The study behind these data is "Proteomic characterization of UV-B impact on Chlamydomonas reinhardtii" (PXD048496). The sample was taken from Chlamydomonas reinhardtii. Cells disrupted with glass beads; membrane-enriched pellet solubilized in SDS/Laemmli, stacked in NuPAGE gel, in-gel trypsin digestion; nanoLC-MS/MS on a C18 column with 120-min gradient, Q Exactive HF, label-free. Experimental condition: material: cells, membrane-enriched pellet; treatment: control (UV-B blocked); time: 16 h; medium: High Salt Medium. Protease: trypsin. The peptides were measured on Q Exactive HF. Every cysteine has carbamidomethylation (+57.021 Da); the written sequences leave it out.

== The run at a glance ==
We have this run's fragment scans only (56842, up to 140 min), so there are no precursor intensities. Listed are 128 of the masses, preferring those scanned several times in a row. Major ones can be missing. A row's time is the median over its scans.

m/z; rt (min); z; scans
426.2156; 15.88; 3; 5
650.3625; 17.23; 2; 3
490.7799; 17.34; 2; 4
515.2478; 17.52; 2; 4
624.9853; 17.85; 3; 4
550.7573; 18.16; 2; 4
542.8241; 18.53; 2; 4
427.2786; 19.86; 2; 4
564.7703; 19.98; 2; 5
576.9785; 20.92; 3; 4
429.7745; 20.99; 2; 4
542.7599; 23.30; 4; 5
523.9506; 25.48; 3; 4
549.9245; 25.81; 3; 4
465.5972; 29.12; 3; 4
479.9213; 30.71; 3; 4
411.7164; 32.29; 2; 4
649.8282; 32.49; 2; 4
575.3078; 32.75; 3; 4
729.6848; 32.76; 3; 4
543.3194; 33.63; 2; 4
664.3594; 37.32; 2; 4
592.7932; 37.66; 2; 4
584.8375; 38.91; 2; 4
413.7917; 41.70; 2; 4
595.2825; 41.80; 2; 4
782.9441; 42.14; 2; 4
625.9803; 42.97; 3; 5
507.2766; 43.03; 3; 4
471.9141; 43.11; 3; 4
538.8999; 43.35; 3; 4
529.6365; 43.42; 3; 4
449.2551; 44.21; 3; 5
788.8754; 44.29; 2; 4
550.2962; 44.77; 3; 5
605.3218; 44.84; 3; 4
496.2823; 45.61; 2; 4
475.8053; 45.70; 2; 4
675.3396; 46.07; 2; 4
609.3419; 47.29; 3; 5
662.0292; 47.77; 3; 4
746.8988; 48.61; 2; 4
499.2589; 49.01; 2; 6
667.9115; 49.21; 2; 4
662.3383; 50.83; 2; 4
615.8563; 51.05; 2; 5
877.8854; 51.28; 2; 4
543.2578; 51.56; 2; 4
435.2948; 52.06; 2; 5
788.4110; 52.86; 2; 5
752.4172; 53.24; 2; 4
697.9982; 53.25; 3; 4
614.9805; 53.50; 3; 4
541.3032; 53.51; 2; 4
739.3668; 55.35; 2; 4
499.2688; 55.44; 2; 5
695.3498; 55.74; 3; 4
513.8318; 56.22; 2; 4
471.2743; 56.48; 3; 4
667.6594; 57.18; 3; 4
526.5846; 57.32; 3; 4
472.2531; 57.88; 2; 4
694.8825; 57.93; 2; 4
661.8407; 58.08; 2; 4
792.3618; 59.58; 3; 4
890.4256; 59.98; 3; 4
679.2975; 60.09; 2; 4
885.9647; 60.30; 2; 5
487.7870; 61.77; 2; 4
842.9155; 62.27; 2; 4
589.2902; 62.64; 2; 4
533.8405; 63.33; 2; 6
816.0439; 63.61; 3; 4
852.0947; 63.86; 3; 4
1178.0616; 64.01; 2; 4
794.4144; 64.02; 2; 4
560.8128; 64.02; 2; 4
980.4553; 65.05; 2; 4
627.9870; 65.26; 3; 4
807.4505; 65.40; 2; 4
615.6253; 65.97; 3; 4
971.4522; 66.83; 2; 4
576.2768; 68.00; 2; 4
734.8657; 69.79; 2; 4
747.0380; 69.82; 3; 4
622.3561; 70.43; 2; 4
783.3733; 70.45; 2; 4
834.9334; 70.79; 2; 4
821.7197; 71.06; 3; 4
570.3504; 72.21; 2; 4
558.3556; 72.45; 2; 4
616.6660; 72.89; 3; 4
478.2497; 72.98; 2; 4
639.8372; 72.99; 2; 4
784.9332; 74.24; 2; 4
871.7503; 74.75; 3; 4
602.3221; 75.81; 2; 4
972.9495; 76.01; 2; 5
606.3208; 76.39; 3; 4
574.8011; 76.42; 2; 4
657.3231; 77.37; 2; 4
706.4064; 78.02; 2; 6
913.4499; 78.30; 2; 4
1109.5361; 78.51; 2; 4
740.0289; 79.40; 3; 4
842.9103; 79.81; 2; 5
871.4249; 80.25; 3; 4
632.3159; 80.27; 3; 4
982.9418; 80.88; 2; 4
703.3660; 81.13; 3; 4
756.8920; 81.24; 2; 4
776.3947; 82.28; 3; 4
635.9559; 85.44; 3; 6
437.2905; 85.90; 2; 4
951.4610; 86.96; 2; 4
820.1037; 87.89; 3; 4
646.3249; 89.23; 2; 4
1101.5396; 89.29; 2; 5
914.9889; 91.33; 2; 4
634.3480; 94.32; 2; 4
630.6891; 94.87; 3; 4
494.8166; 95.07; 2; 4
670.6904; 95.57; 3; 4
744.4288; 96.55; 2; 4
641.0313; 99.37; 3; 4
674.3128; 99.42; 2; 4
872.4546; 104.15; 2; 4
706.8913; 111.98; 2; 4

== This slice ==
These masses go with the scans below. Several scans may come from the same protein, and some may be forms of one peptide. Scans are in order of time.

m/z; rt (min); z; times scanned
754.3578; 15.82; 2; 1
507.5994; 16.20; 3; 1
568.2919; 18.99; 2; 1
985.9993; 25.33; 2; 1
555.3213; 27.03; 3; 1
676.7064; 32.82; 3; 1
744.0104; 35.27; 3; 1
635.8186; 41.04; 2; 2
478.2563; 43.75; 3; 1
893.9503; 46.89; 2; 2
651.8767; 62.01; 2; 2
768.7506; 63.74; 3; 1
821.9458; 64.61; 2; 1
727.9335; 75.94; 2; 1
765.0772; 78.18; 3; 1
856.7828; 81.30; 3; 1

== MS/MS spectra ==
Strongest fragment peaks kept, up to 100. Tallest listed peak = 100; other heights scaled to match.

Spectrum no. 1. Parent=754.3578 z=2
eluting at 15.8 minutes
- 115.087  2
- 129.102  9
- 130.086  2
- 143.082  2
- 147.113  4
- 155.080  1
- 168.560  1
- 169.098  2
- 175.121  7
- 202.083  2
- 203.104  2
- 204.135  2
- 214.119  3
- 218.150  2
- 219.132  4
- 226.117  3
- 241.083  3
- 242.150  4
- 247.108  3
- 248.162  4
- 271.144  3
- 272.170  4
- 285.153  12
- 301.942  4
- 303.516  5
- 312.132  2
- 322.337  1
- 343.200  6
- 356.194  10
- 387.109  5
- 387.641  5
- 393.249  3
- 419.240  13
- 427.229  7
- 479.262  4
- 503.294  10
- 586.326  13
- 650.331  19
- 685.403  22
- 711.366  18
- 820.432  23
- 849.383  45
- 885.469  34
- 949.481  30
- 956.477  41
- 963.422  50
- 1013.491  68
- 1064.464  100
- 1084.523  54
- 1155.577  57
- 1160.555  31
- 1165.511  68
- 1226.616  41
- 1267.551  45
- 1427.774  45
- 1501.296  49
Marked peaks:
* 175.12 = y1 +R
* 272.17 = y2 +P
* 419.24 = y3 +F
* 849.38 = y7
* 963.42 = y8 +N
* 1064.46 = y9 +T
* 1165.51 = y10 +T
* 143.08 = b2 +AA
* 242.15 = b3 +V
* 343.20 = b4 +T
* 115.09 = a2
Call: AAVTTTNGEEDFPR - very strong
Protein: S1 motif domain-containing protein (CHLRE_10g428750v5, A0A2K3D9Q2)

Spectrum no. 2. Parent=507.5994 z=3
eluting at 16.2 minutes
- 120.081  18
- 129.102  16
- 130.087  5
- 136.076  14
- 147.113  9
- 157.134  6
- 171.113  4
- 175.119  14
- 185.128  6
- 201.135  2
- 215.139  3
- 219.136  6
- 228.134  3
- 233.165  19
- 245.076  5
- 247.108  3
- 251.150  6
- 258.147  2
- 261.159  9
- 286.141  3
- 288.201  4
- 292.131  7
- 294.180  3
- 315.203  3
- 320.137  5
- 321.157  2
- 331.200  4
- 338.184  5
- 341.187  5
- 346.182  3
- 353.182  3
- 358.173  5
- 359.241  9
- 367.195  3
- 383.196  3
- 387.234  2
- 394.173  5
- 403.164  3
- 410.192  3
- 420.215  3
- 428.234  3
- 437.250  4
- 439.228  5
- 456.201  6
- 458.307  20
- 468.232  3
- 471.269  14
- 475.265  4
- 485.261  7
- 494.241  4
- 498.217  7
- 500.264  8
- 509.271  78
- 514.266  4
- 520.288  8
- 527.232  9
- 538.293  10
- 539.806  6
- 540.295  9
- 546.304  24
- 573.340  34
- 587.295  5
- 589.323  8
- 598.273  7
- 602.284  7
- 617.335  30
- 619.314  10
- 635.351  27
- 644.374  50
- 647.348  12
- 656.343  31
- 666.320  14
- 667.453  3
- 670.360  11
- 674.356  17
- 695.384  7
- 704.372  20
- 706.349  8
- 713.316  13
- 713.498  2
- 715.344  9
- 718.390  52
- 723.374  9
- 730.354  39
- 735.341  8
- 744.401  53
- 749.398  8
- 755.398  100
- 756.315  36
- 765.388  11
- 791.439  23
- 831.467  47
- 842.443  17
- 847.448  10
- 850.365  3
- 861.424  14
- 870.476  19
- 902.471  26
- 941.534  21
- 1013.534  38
Marked peaks:
* 175.12 = y1 +R
* 288.20 = y2 +I
* 359.24 = y3 +A
* 458.31 = y4 +V
* 573.34 = y5 +D
* 644.37 = y6 +A
* 791.44 = y7 +F
* 602.28 = b7
* 730.35 = b8 +Q
* 902.47 = y8-NH3
* 120.08 = b2-H2O^2
* 713.32 = b8-NH3
Call: KQSGGSGQFADVAIR - very strong
Protein: Elongation factor G, chloroplastic (CHLRE_02g076250v5, A0A2K3E076)

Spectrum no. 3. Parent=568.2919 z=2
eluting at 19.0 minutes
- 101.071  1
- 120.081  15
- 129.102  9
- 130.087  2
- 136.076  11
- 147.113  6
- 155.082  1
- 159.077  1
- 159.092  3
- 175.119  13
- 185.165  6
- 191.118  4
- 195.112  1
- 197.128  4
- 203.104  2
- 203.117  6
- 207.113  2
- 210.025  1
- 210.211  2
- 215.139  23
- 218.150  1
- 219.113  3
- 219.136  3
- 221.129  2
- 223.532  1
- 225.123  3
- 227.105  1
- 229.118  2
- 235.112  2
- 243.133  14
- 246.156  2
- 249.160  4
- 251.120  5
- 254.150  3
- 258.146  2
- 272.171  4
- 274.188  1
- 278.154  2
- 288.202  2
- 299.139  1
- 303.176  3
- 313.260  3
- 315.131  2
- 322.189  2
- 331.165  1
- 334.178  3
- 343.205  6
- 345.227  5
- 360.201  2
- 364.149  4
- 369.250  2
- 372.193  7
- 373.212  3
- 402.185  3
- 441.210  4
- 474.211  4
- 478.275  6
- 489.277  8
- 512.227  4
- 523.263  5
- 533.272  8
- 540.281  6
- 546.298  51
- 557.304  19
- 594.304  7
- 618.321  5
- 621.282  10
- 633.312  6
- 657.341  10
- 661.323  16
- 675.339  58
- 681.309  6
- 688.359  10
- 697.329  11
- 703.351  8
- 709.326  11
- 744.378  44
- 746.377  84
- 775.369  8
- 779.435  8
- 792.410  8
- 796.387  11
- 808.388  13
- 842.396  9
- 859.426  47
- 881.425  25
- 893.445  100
Marked peaks:
* 175.12 = y1 +R
* 274.19 = y2 +V
* 489.28 = y4 +QS
* 546.30 = y5 +G
* 675.34 = y6 +E
* 746.38 = y7 +A
* 893.45 = y8 +F
* 243.13 = b2 +EL
* 343.21 = y3-H2O
* 225.12 = b2-H2O
* 372.19 = b3-H2O
* 215.14 = a2
* 191.12 = int. FA-CO
* 219.11 = int. FA
* 315.13 = int. EGQ
* 101.07 = immonium Q
* 120.08 = immonium F
Call: ELFAEGQSVR - very strong
Protein: S1 motif domain-containing protein (CHLRE_10g428750v5, A0A2K3D9Q2)

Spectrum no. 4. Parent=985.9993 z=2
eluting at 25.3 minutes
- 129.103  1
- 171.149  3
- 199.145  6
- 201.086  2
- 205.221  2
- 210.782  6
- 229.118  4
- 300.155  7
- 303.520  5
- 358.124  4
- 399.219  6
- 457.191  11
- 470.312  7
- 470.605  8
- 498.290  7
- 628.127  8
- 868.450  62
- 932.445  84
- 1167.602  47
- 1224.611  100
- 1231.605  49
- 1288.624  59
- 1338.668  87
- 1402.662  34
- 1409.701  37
Marked peaks:
* 932.45 = y8
* 1231.61 = y11 +PTT
* 1288.62 = y12 +G
* 1402.66 = y13 +N
* 199.15 = b2 +VV
* 498.29 = b5 +VEA
* 470.31 = y4-CH4SO
* 868.45 = y8-CH4SO
* 1167.60 = y11-CH4SO
* 1338.67 = y13-CH4SO
* 1409.70 = y14-CH4SO
* 171.15 = a2
* 300.16 = int. VEA
Call: VVVEAANGPTTPEGDM(ox)VLR - strong
Protein: Glutamate dehydrogenase (CHLRE_05g232150v5, A0A2K3DS23)

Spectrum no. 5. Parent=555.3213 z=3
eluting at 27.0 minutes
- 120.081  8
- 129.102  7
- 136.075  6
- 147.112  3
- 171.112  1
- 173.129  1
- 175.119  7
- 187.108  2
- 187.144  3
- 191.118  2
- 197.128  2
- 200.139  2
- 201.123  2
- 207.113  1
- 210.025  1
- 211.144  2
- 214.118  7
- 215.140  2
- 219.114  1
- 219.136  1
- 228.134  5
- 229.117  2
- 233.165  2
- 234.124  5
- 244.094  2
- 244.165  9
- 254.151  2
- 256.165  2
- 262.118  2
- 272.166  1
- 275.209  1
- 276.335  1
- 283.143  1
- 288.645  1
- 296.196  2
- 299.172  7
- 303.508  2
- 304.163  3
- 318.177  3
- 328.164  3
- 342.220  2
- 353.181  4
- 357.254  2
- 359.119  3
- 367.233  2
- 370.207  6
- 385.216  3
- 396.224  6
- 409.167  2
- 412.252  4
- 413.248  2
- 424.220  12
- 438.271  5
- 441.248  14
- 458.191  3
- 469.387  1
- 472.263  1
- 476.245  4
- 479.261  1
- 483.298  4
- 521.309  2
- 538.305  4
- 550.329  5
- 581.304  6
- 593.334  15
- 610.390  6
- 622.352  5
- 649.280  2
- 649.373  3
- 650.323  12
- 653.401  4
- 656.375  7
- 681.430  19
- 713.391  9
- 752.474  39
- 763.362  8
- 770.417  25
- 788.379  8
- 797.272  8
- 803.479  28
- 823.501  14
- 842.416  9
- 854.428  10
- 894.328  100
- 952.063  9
Marked peaks:
* 147.11 = y1 +K
* 244.17 = y2 +P
* 357.25 = y3 +L
* 656.38 = y8
* 713.39 = y9 +G
* 770.42 = y10 +G
* 610.39 = b6
* 681.43 = b7 +A
* 752.47 = b8 +A
* 823.50 = b9 +A
* 412.25 = b9^2
* 129.10 = y1-H2O
* 214.12 = int. AAA
* 256.17 = int. LAA
* 299.17 = int. GGAL
Call: KPSLLAAAAAGGGGGGALPK - very strong
Protein: S1 motif domain-containing protein (CHLRE_10g428750v5, A0A2K3D9Q2)

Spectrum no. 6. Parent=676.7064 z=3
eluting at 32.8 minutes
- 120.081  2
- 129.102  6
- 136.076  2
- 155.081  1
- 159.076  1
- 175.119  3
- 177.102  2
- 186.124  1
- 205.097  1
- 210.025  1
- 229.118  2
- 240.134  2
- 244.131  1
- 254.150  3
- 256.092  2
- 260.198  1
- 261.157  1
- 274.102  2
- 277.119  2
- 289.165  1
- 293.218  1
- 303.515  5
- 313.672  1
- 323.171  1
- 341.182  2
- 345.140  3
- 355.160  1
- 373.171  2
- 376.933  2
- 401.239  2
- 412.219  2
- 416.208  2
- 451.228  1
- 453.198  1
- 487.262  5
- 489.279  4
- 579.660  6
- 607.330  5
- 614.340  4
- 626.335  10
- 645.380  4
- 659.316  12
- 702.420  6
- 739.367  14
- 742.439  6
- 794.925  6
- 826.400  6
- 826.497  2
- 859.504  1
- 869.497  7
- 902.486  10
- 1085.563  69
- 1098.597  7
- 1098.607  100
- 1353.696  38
Marked peaks:
* 175.12 = y1 +R
* 489.28 = y5
* 626.34 = y6 +H
* 313.67 = y6^2
* 902.49 = y8 +YL
* 1098.61 = y10 +PV
* 205.10 = b2 +GF
* 177.10 = a2
* 254.15 = int. PGV
* 341.18 = int. SPGV
* 120.08 = immonium F
* 136.08 = immonium Y
Call: GFSPGVVTGKPVYLHGSLGR - strong
Protein: Glutamate dehydrogenase (CHLRE_05g232150v5, A0A2K3DS23)

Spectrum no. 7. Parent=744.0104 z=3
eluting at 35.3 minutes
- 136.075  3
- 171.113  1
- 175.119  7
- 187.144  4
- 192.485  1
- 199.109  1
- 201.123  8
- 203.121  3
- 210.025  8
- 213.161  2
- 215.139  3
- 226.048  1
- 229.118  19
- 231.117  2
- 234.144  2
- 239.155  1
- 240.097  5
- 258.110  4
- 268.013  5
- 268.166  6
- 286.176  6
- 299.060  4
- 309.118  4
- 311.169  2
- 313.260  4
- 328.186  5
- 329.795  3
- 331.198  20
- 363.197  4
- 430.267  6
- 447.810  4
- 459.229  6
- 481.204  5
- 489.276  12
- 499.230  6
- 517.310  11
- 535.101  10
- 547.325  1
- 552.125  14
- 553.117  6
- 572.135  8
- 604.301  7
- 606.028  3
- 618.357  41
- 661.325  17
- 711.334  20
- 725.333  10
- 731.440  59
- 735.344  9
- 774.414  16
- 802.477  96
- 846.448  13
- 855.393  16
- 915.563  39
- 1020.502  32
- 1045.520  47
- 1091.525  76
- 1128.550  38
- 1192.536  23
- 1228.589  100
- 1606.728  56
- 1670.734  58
Marked peaks:
* 175.12 = y1 +R
* 489.28 = y4 +LNS
* 604.30 = y5 +D
* 661.33 = y6 +G
* 774.41 = y7 +I
* 1045.52 = y10 +GDV
* 1670.73 = y15
* 229.12 = b2 +VE
* 328.19 = b3 +V
* 459.23 = b4 +M
* 201.12 = a2
Call: VEVMTPEDHM(ox)GDVIGDLNSR - very strong
Protein: Elongation factor G, chloroplastic (CHLRE_02g076250v5, A0A2K3E076)

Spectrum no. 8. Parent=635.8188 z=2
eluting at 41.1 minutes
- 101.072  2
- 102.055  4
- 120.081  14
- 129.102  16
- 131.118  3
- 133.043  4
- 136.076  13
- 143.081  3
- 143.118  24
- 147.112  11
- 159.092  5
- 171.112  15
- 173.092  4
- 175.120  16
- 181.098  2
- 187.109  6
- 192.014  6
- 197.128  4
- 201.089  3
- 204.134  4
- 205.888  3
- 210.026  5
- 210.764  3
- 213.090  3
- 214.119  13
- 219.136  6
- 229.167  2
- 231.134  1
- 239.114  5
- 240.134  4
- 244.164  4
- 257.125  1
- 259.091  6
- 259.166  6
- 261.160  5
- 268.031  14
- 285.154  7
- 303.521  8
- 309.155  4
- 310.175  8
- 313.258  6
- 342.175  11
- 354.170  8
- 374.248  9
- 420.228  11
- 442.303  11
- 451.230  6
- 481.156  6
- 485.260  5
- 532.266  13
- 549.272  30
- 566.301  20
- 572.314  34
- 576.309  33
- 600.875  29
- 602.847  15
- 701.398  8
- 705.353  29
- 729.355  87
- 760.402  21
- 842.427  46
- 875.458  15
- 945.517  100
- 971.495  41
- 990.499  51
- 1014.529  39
Marked peaks:
* 147.11 = y1 +K
* 310.18 = y2 +Y
* 566.30 = y4 +QQ
* 729.36 = y5 +Y
* 842.43 = y6 +L
* 971.50 = y7 +E
* 171.11 = b2 +GL
* 705.35 = b6
* 129.10 = y1-H2O
* 549.27 = y4-NH3
* 143.12 = a2
* 485.26 = int. LEEL
* 101.07 = immonium Q
* 102.06 = immonium E
* 136.08 = immonium Y
Call: GLEELYQQYK - very strong
Protein: Glutathione peroxidase-like peroxiredoxin GPX5 (GPX5, O22448)

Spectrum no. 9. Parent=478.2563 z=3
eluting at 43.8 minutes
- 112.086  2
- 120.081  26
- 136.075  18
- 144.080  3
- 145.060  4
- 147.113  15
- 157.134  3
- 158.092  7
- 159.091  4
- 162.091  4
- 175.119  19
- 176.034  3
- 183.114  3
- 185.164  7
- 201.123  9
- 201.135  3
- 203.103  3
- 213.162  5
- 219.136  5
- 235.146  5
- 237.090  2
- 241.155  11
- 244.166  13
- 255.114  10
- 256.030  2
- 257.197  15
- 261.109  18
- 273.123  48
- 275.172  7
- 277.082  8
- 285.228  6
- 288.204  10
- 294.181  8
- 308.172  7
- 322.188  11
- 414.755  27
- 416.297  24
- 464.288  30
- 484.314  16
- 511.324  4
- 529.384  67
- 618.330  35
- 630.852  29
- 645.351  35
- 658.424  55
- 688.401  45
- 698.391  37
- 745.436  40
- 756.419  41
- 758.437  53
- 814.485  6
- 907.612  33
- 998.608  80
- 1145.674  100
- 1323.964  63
Marked peaks:
* 175.12 = y1 +R
* 414.76 = y7^2
* 464.29 = y8^2 +V
* 998.61 = y9 +A
* 1145.67 = y10 +F
* 630.85 = y11^2 +D
* 158.09 = y1-NH3
* 698.39 = y6-NH3
* 145.06 = a2
* 112.09 = immonium R-NH3
* 120.08 = immonium F
Call: DGDFAVLSLRPSR - very strong
Protein: S1 motif domain-containing protein (CHLRE_10g428750v5, A0A2K3D9Q2)

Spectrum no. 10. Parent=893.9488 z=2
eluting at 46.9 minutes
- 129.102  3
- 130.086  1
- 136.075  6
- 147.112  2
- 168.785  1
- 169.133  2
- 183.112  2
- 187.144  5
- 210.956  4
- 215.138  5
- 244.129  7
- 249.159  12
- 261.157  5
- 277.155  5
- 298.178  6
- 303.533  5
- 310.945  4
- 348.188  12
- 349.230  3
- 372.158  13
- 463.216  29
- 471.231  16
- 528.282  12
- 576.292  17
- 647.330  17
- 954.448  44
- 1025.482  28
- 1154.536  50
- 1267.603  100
Marked peaks:
* 147.11 = y1 +K
* 261.16 = y2 +N
* 348.19 = y3 +S
* 463.22 = y4 +N(deam)
* 576.29 = y5 +L
* 647.33 = y6 +A
* 954.45 = y9 +GSY
* 1025.48 = y10 +A
* 1154.54 = y11 +E
* 1267.60 = y12 +L
* 277.16 = b2 +IY
* 129.10 = y1-H2O
* 130.09 = y1-NH3
* 244.13 = y2-NH3
* 249.16 = a2
* 136.08 = immonium Y
Call: IYSGVLEAGSYALN(deam)SNK - strong
Protein: Elongation factor G, chloroplastic (CHLRE_02g076250v5, A0A2K3E076)

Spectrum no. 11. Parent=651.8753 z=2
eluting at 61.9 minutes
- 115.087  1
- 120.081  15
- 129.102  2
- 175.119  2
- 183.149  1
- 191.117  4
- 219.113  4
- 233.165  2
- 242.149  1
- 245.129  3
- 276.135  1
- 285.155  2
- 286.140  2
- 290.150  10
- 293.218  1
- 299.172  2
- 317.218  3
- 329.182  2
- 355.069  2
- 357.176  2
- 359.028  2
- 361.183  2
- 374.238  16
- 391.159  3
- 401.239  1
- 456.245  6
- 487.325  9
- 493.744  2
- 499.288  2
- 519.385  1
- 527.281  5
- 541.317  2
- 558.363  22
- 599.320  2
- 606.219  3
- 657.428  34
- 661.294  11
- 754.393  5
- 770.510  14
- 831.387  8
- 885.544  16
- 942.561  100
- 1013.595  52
Marked peaks:
* 317.22 = y3 +GLK
* 374.24 = y4 +G
* 487.33 = y5 +I
* 558.36 = y6 +A
* 657.43 = y7 +V
* 770.51 = y8 +I
* 885.54 = y9 +D
* 942.56 = y10 +G
* 1013.60 = y11 +A
* 290.15 = b3 +AAF
* 361.18 = b4 +A
* 129.10 = y1-H2O
* 115.09 = a2
* 191.12 = int. AF-CO
* 219.11 = int. AF
* 242.15 = int. AIG
* 276.14 = int. FAG
* 286.14 = int. GDI
* 299.17 = int. AIGG
* 357.18 = int. AGDI
* 391.16 = int. FAGD
* 120.08 = immonium F
Call: AAFAGDIVAIGGLK - very strong
Protein: Elongation factor G, chloroplastic (CHLRE_02g076250v5, A0A2K3E076)

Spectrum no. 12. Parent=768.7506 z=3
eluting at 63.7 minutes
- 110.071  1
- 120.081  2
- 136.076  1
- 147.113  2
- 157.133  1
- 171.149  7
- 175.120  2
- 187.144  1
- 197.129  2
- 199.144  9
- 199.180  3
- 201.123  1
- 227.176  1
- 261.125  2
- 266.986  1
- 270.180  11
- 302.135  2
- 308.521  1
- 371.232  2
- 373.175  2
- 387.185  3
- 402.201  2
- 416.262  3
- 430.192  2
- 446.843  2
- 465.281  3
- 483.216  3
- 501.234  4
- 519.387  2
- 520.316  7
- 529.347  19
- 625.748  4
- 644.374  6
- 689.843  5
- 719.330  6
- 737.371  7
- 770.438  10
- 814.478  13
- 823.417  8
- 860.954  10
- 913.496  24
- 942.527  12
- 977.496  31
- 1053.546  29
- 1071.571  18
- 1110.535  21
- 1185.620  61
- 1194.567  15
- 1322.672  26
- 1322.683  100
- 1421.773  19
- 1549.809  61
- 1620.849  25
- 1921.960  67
Marked peaks:
* 175.12 = y1 +R
* 416.26 = y4 +GAL
* 529.35 = y5 +I
* 644.37 = y6 +D
* 814.48 = y8 +GL
* 942.53 = y9 +Q
* 1071.57 = y10 +E
* 1185.62 = y11 +N
* 1322.68 = y12 +H
* 1421.77 = y13 +V
* 1549.81 = y15 +GA
* 1620.85 = y16 +A
* 1921.96 = y19 +SDV
* 1053.55 = y21^2 +AI
* 199.14 = b2 +VV
* 270.18 = b3 +A
* 737.37 = b15-NH3^2
* 171.15 = a2
* 201.12 = int. IS
* 302.14 = int. SDV
* 371.23 = int. VAIS
* 387.19 = int. AISD
* 110.07 = immonium H
Call: VVAISDVAGAVHNEQGLDIGALR - very strong
Protein: Glutamate dehydrogenase (CHLRE_05g232150v5, A0A2K3DS23)

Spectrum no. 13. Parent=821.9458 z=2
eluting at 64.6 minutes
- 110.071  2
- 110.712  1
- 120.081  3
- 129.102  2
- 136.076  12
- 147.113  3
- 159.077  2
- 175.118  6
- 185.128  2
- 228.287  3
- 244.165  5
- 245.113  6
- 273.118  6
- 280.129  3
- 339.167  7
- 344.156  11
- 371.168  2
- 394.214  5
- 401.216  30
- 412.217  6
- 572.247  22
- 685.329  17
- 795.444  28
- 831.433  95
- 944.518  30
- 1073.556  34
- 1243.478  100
Marked peaks:
* 147.11 = y1 +K
* 831.43 = y8
* 944.52 = y9 +I
* 1073.56 = y10 +E
* 159.08 = b2 +SA
* 273.12 = b3 +N
* 344.16 = b4 +A
* 129.10 = y1-H2O
* 185.13 = int. AL
* 572.25 = int. PCASGV
Call: SANALLEIPCASGVIK - strong
Protein: Molybdopterin biosynthesis protein CNX1 (CHLRE_10g451400v5, A0A2K3DB71)

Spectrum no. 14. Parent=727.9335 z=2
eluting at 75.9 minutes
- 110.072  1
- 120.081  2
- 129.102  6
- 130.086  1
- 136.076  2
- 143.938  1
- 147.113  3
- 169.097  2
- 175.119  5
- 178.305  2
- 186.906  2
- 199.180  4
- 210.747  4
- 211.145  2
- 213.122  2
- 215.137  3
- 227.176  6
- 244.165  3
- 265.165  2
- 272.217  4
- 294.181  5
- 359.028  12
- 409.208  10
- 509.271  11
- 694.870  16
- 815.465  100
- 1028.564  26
Marked peaks:
* 147.11 = y1 +K
* 294.18 = y2 +F
* 815.47 = y7
* 1028.56 = y10 +AAA
* 227.18 = b2 +LL
* 129.10 = y1-H2O
* 130.09 = y1-NH3
* 199.18 = a2
* 169.10 = int. AP
* 409.21 = int. PPVD
* 120.08 = immonium F
Call: LLVTAAAPPVDLFK - strong
Protein: ATPase (CHLRE_14g619350v5, A0A2K3CXV0)

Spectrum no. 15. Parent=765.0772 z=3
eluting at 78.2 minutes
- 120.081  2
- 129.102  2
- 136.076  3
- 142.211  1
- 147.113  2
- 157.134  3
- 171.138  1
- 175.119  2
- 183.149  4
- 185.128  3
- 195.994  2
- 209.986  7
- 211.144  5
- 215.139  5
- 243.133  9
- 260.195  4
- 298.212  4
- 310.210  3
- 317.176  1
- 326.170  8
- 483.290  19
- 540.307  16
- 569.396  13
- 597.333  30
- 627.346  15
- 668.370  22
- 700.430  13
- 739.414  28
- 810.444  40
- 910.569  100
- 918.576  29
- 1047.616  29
Marked peaks:
* 147.11 = y1 +K
* 483.29 = y5
* 540.31 = y6 +G
* 597.33 = y7 +G
* 668.37 = y8 +A
* 739.41 = y9 +A
* 810.44 = y10 +A
* 185.13 = b2 +AL
* 298.21 = b3 +L
* 129.10 = y1-H2O
* 157.13 = a2
Call: ALLSAAAAAALDAAGSSAAAAGGPPAAK - strong
Protein: S1 motif domain-containing protein (CHLRE_10g428750v5, A0A2K3D9Q2)

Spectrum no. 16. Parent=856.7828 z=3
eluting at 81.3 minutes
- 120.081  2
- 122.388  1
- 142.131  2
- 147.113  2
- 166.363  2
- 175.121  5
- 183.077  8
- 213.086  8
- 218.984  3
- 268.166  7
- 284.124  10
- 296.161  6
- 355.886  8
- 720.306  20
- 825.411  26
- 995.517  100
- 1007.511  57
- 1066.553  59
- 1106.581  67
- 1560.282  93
Marked peaks:
* 175.12 = y1 +R
* 825.41 = y7
* 995.52 = y9 +GL
* 1066.55 = y10 +A
* 1007.51 = b10
* 1106.58 = b11 +V
* 213.09 = int. PD
* 268.17 = int. AVP
* 284.12 = int. PDA
Call: VALTDIHDAAVPDALAGLTEGTYVR - strong
Protein: S1 motif domain-containing protein (CHLRE_10g428750v5, A0A2K3D9Q2)

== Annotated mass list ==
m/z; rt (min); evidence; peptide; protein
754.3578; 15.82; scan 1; AAVTTTNGEEDFPR; S1 motif domain-containing protein (A0A2K3D9Q2)
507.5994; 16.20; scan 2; KQSGGSGQFADVAIR; Elongation factor G, chloroplastic (A0A2K3E076)
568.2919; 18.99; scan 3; ELFAEGQSVR; S1 motif domain-containing protein (A0A2K3D9Q2)
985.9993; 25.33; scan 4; VVVEAANGPTTPEGDM(ox)VLR; Glutamate dehydrogenase (A0A2K3DS23)
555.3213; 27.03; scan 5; KPSLLAAAAAGGGGGGALPK; S1 motif domain-containing protein (A0A2K3D9Q2)
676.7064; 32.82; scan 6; GFSPGVVTGKPVYLHGSLGR; Glutamate dehydrogenase (A0A2K3DS23)
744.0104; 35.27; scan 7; VEVMTPEDHM(ox)GDVIGDLNSR; Elongation factor G, chloroplastic (A0A2K3E076)
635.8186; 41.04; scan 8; GLEELYQQYK; GPX5
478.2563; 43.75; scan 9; DGDFAVLSLRPSR; S1 motif domain-containing protein (A0A2K3D9Q2)
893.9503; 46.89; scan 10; IYSGVLEAGSYALN(deam)SNK; Elongation factor G, chloroplastic (A0A2K3E076)
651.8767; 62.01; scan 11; AAFAGDIVAIGGLK; Elongation factor G, chloroplastic (A0A2K3E076)
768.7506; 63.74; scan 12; VVAISDVAGAVHNEQGLDIGALR; Glutamate dehydrogenase (A0A2K3DS23)
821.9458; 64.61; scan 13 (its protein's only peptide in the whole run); SANALLEIPCASGVIK; Molybdopterin biosynthesis protein CNX1 (A0A2K3DB71) (rests on one peptide)
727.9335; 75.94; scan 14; LLVTAAAPPVDLFK; ATPase (A0A2K3CXV0)
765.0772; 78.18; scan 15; ALLSAAAAAALDAAGSSAAAAGGPPAAK; S1 motif domain-containing protein (A0A2K3D9Q2)
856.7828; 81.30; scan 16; VALTDIHDAAVPDALAGLTEGTYVR; S1 motif domain-containing protein (A0A2K3D9Q2)

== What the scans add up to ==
- Scans 1, 3, 5, 9, 15 and 16: 6 peptides of S1 motif domain-containing protein (CHLRE_10g428750v5, A0A2K3D9Q2). These scans cover residues 31-44, 834-853, 903-912, 1212-1239, 1447-1471 and 1478-1490 of its 2183 residues.
- Scans 2, 7, 10 and 11: 4 peptides of Elongation factor G, chloroplastic (CHLRE_02g076250v5, A0A2K3E076). These scans cover residues 409-425, 447-460, 577-591 and 686-705 of its 776 residues.
- Scans 4, 6 and 12: 3 peptides of Glutamate dehydrogenase (CHLRE_05g232150v5, A0A2K3DS23). These scans cover residues 199-218, 270-292 and 344-362 of its 448 residues.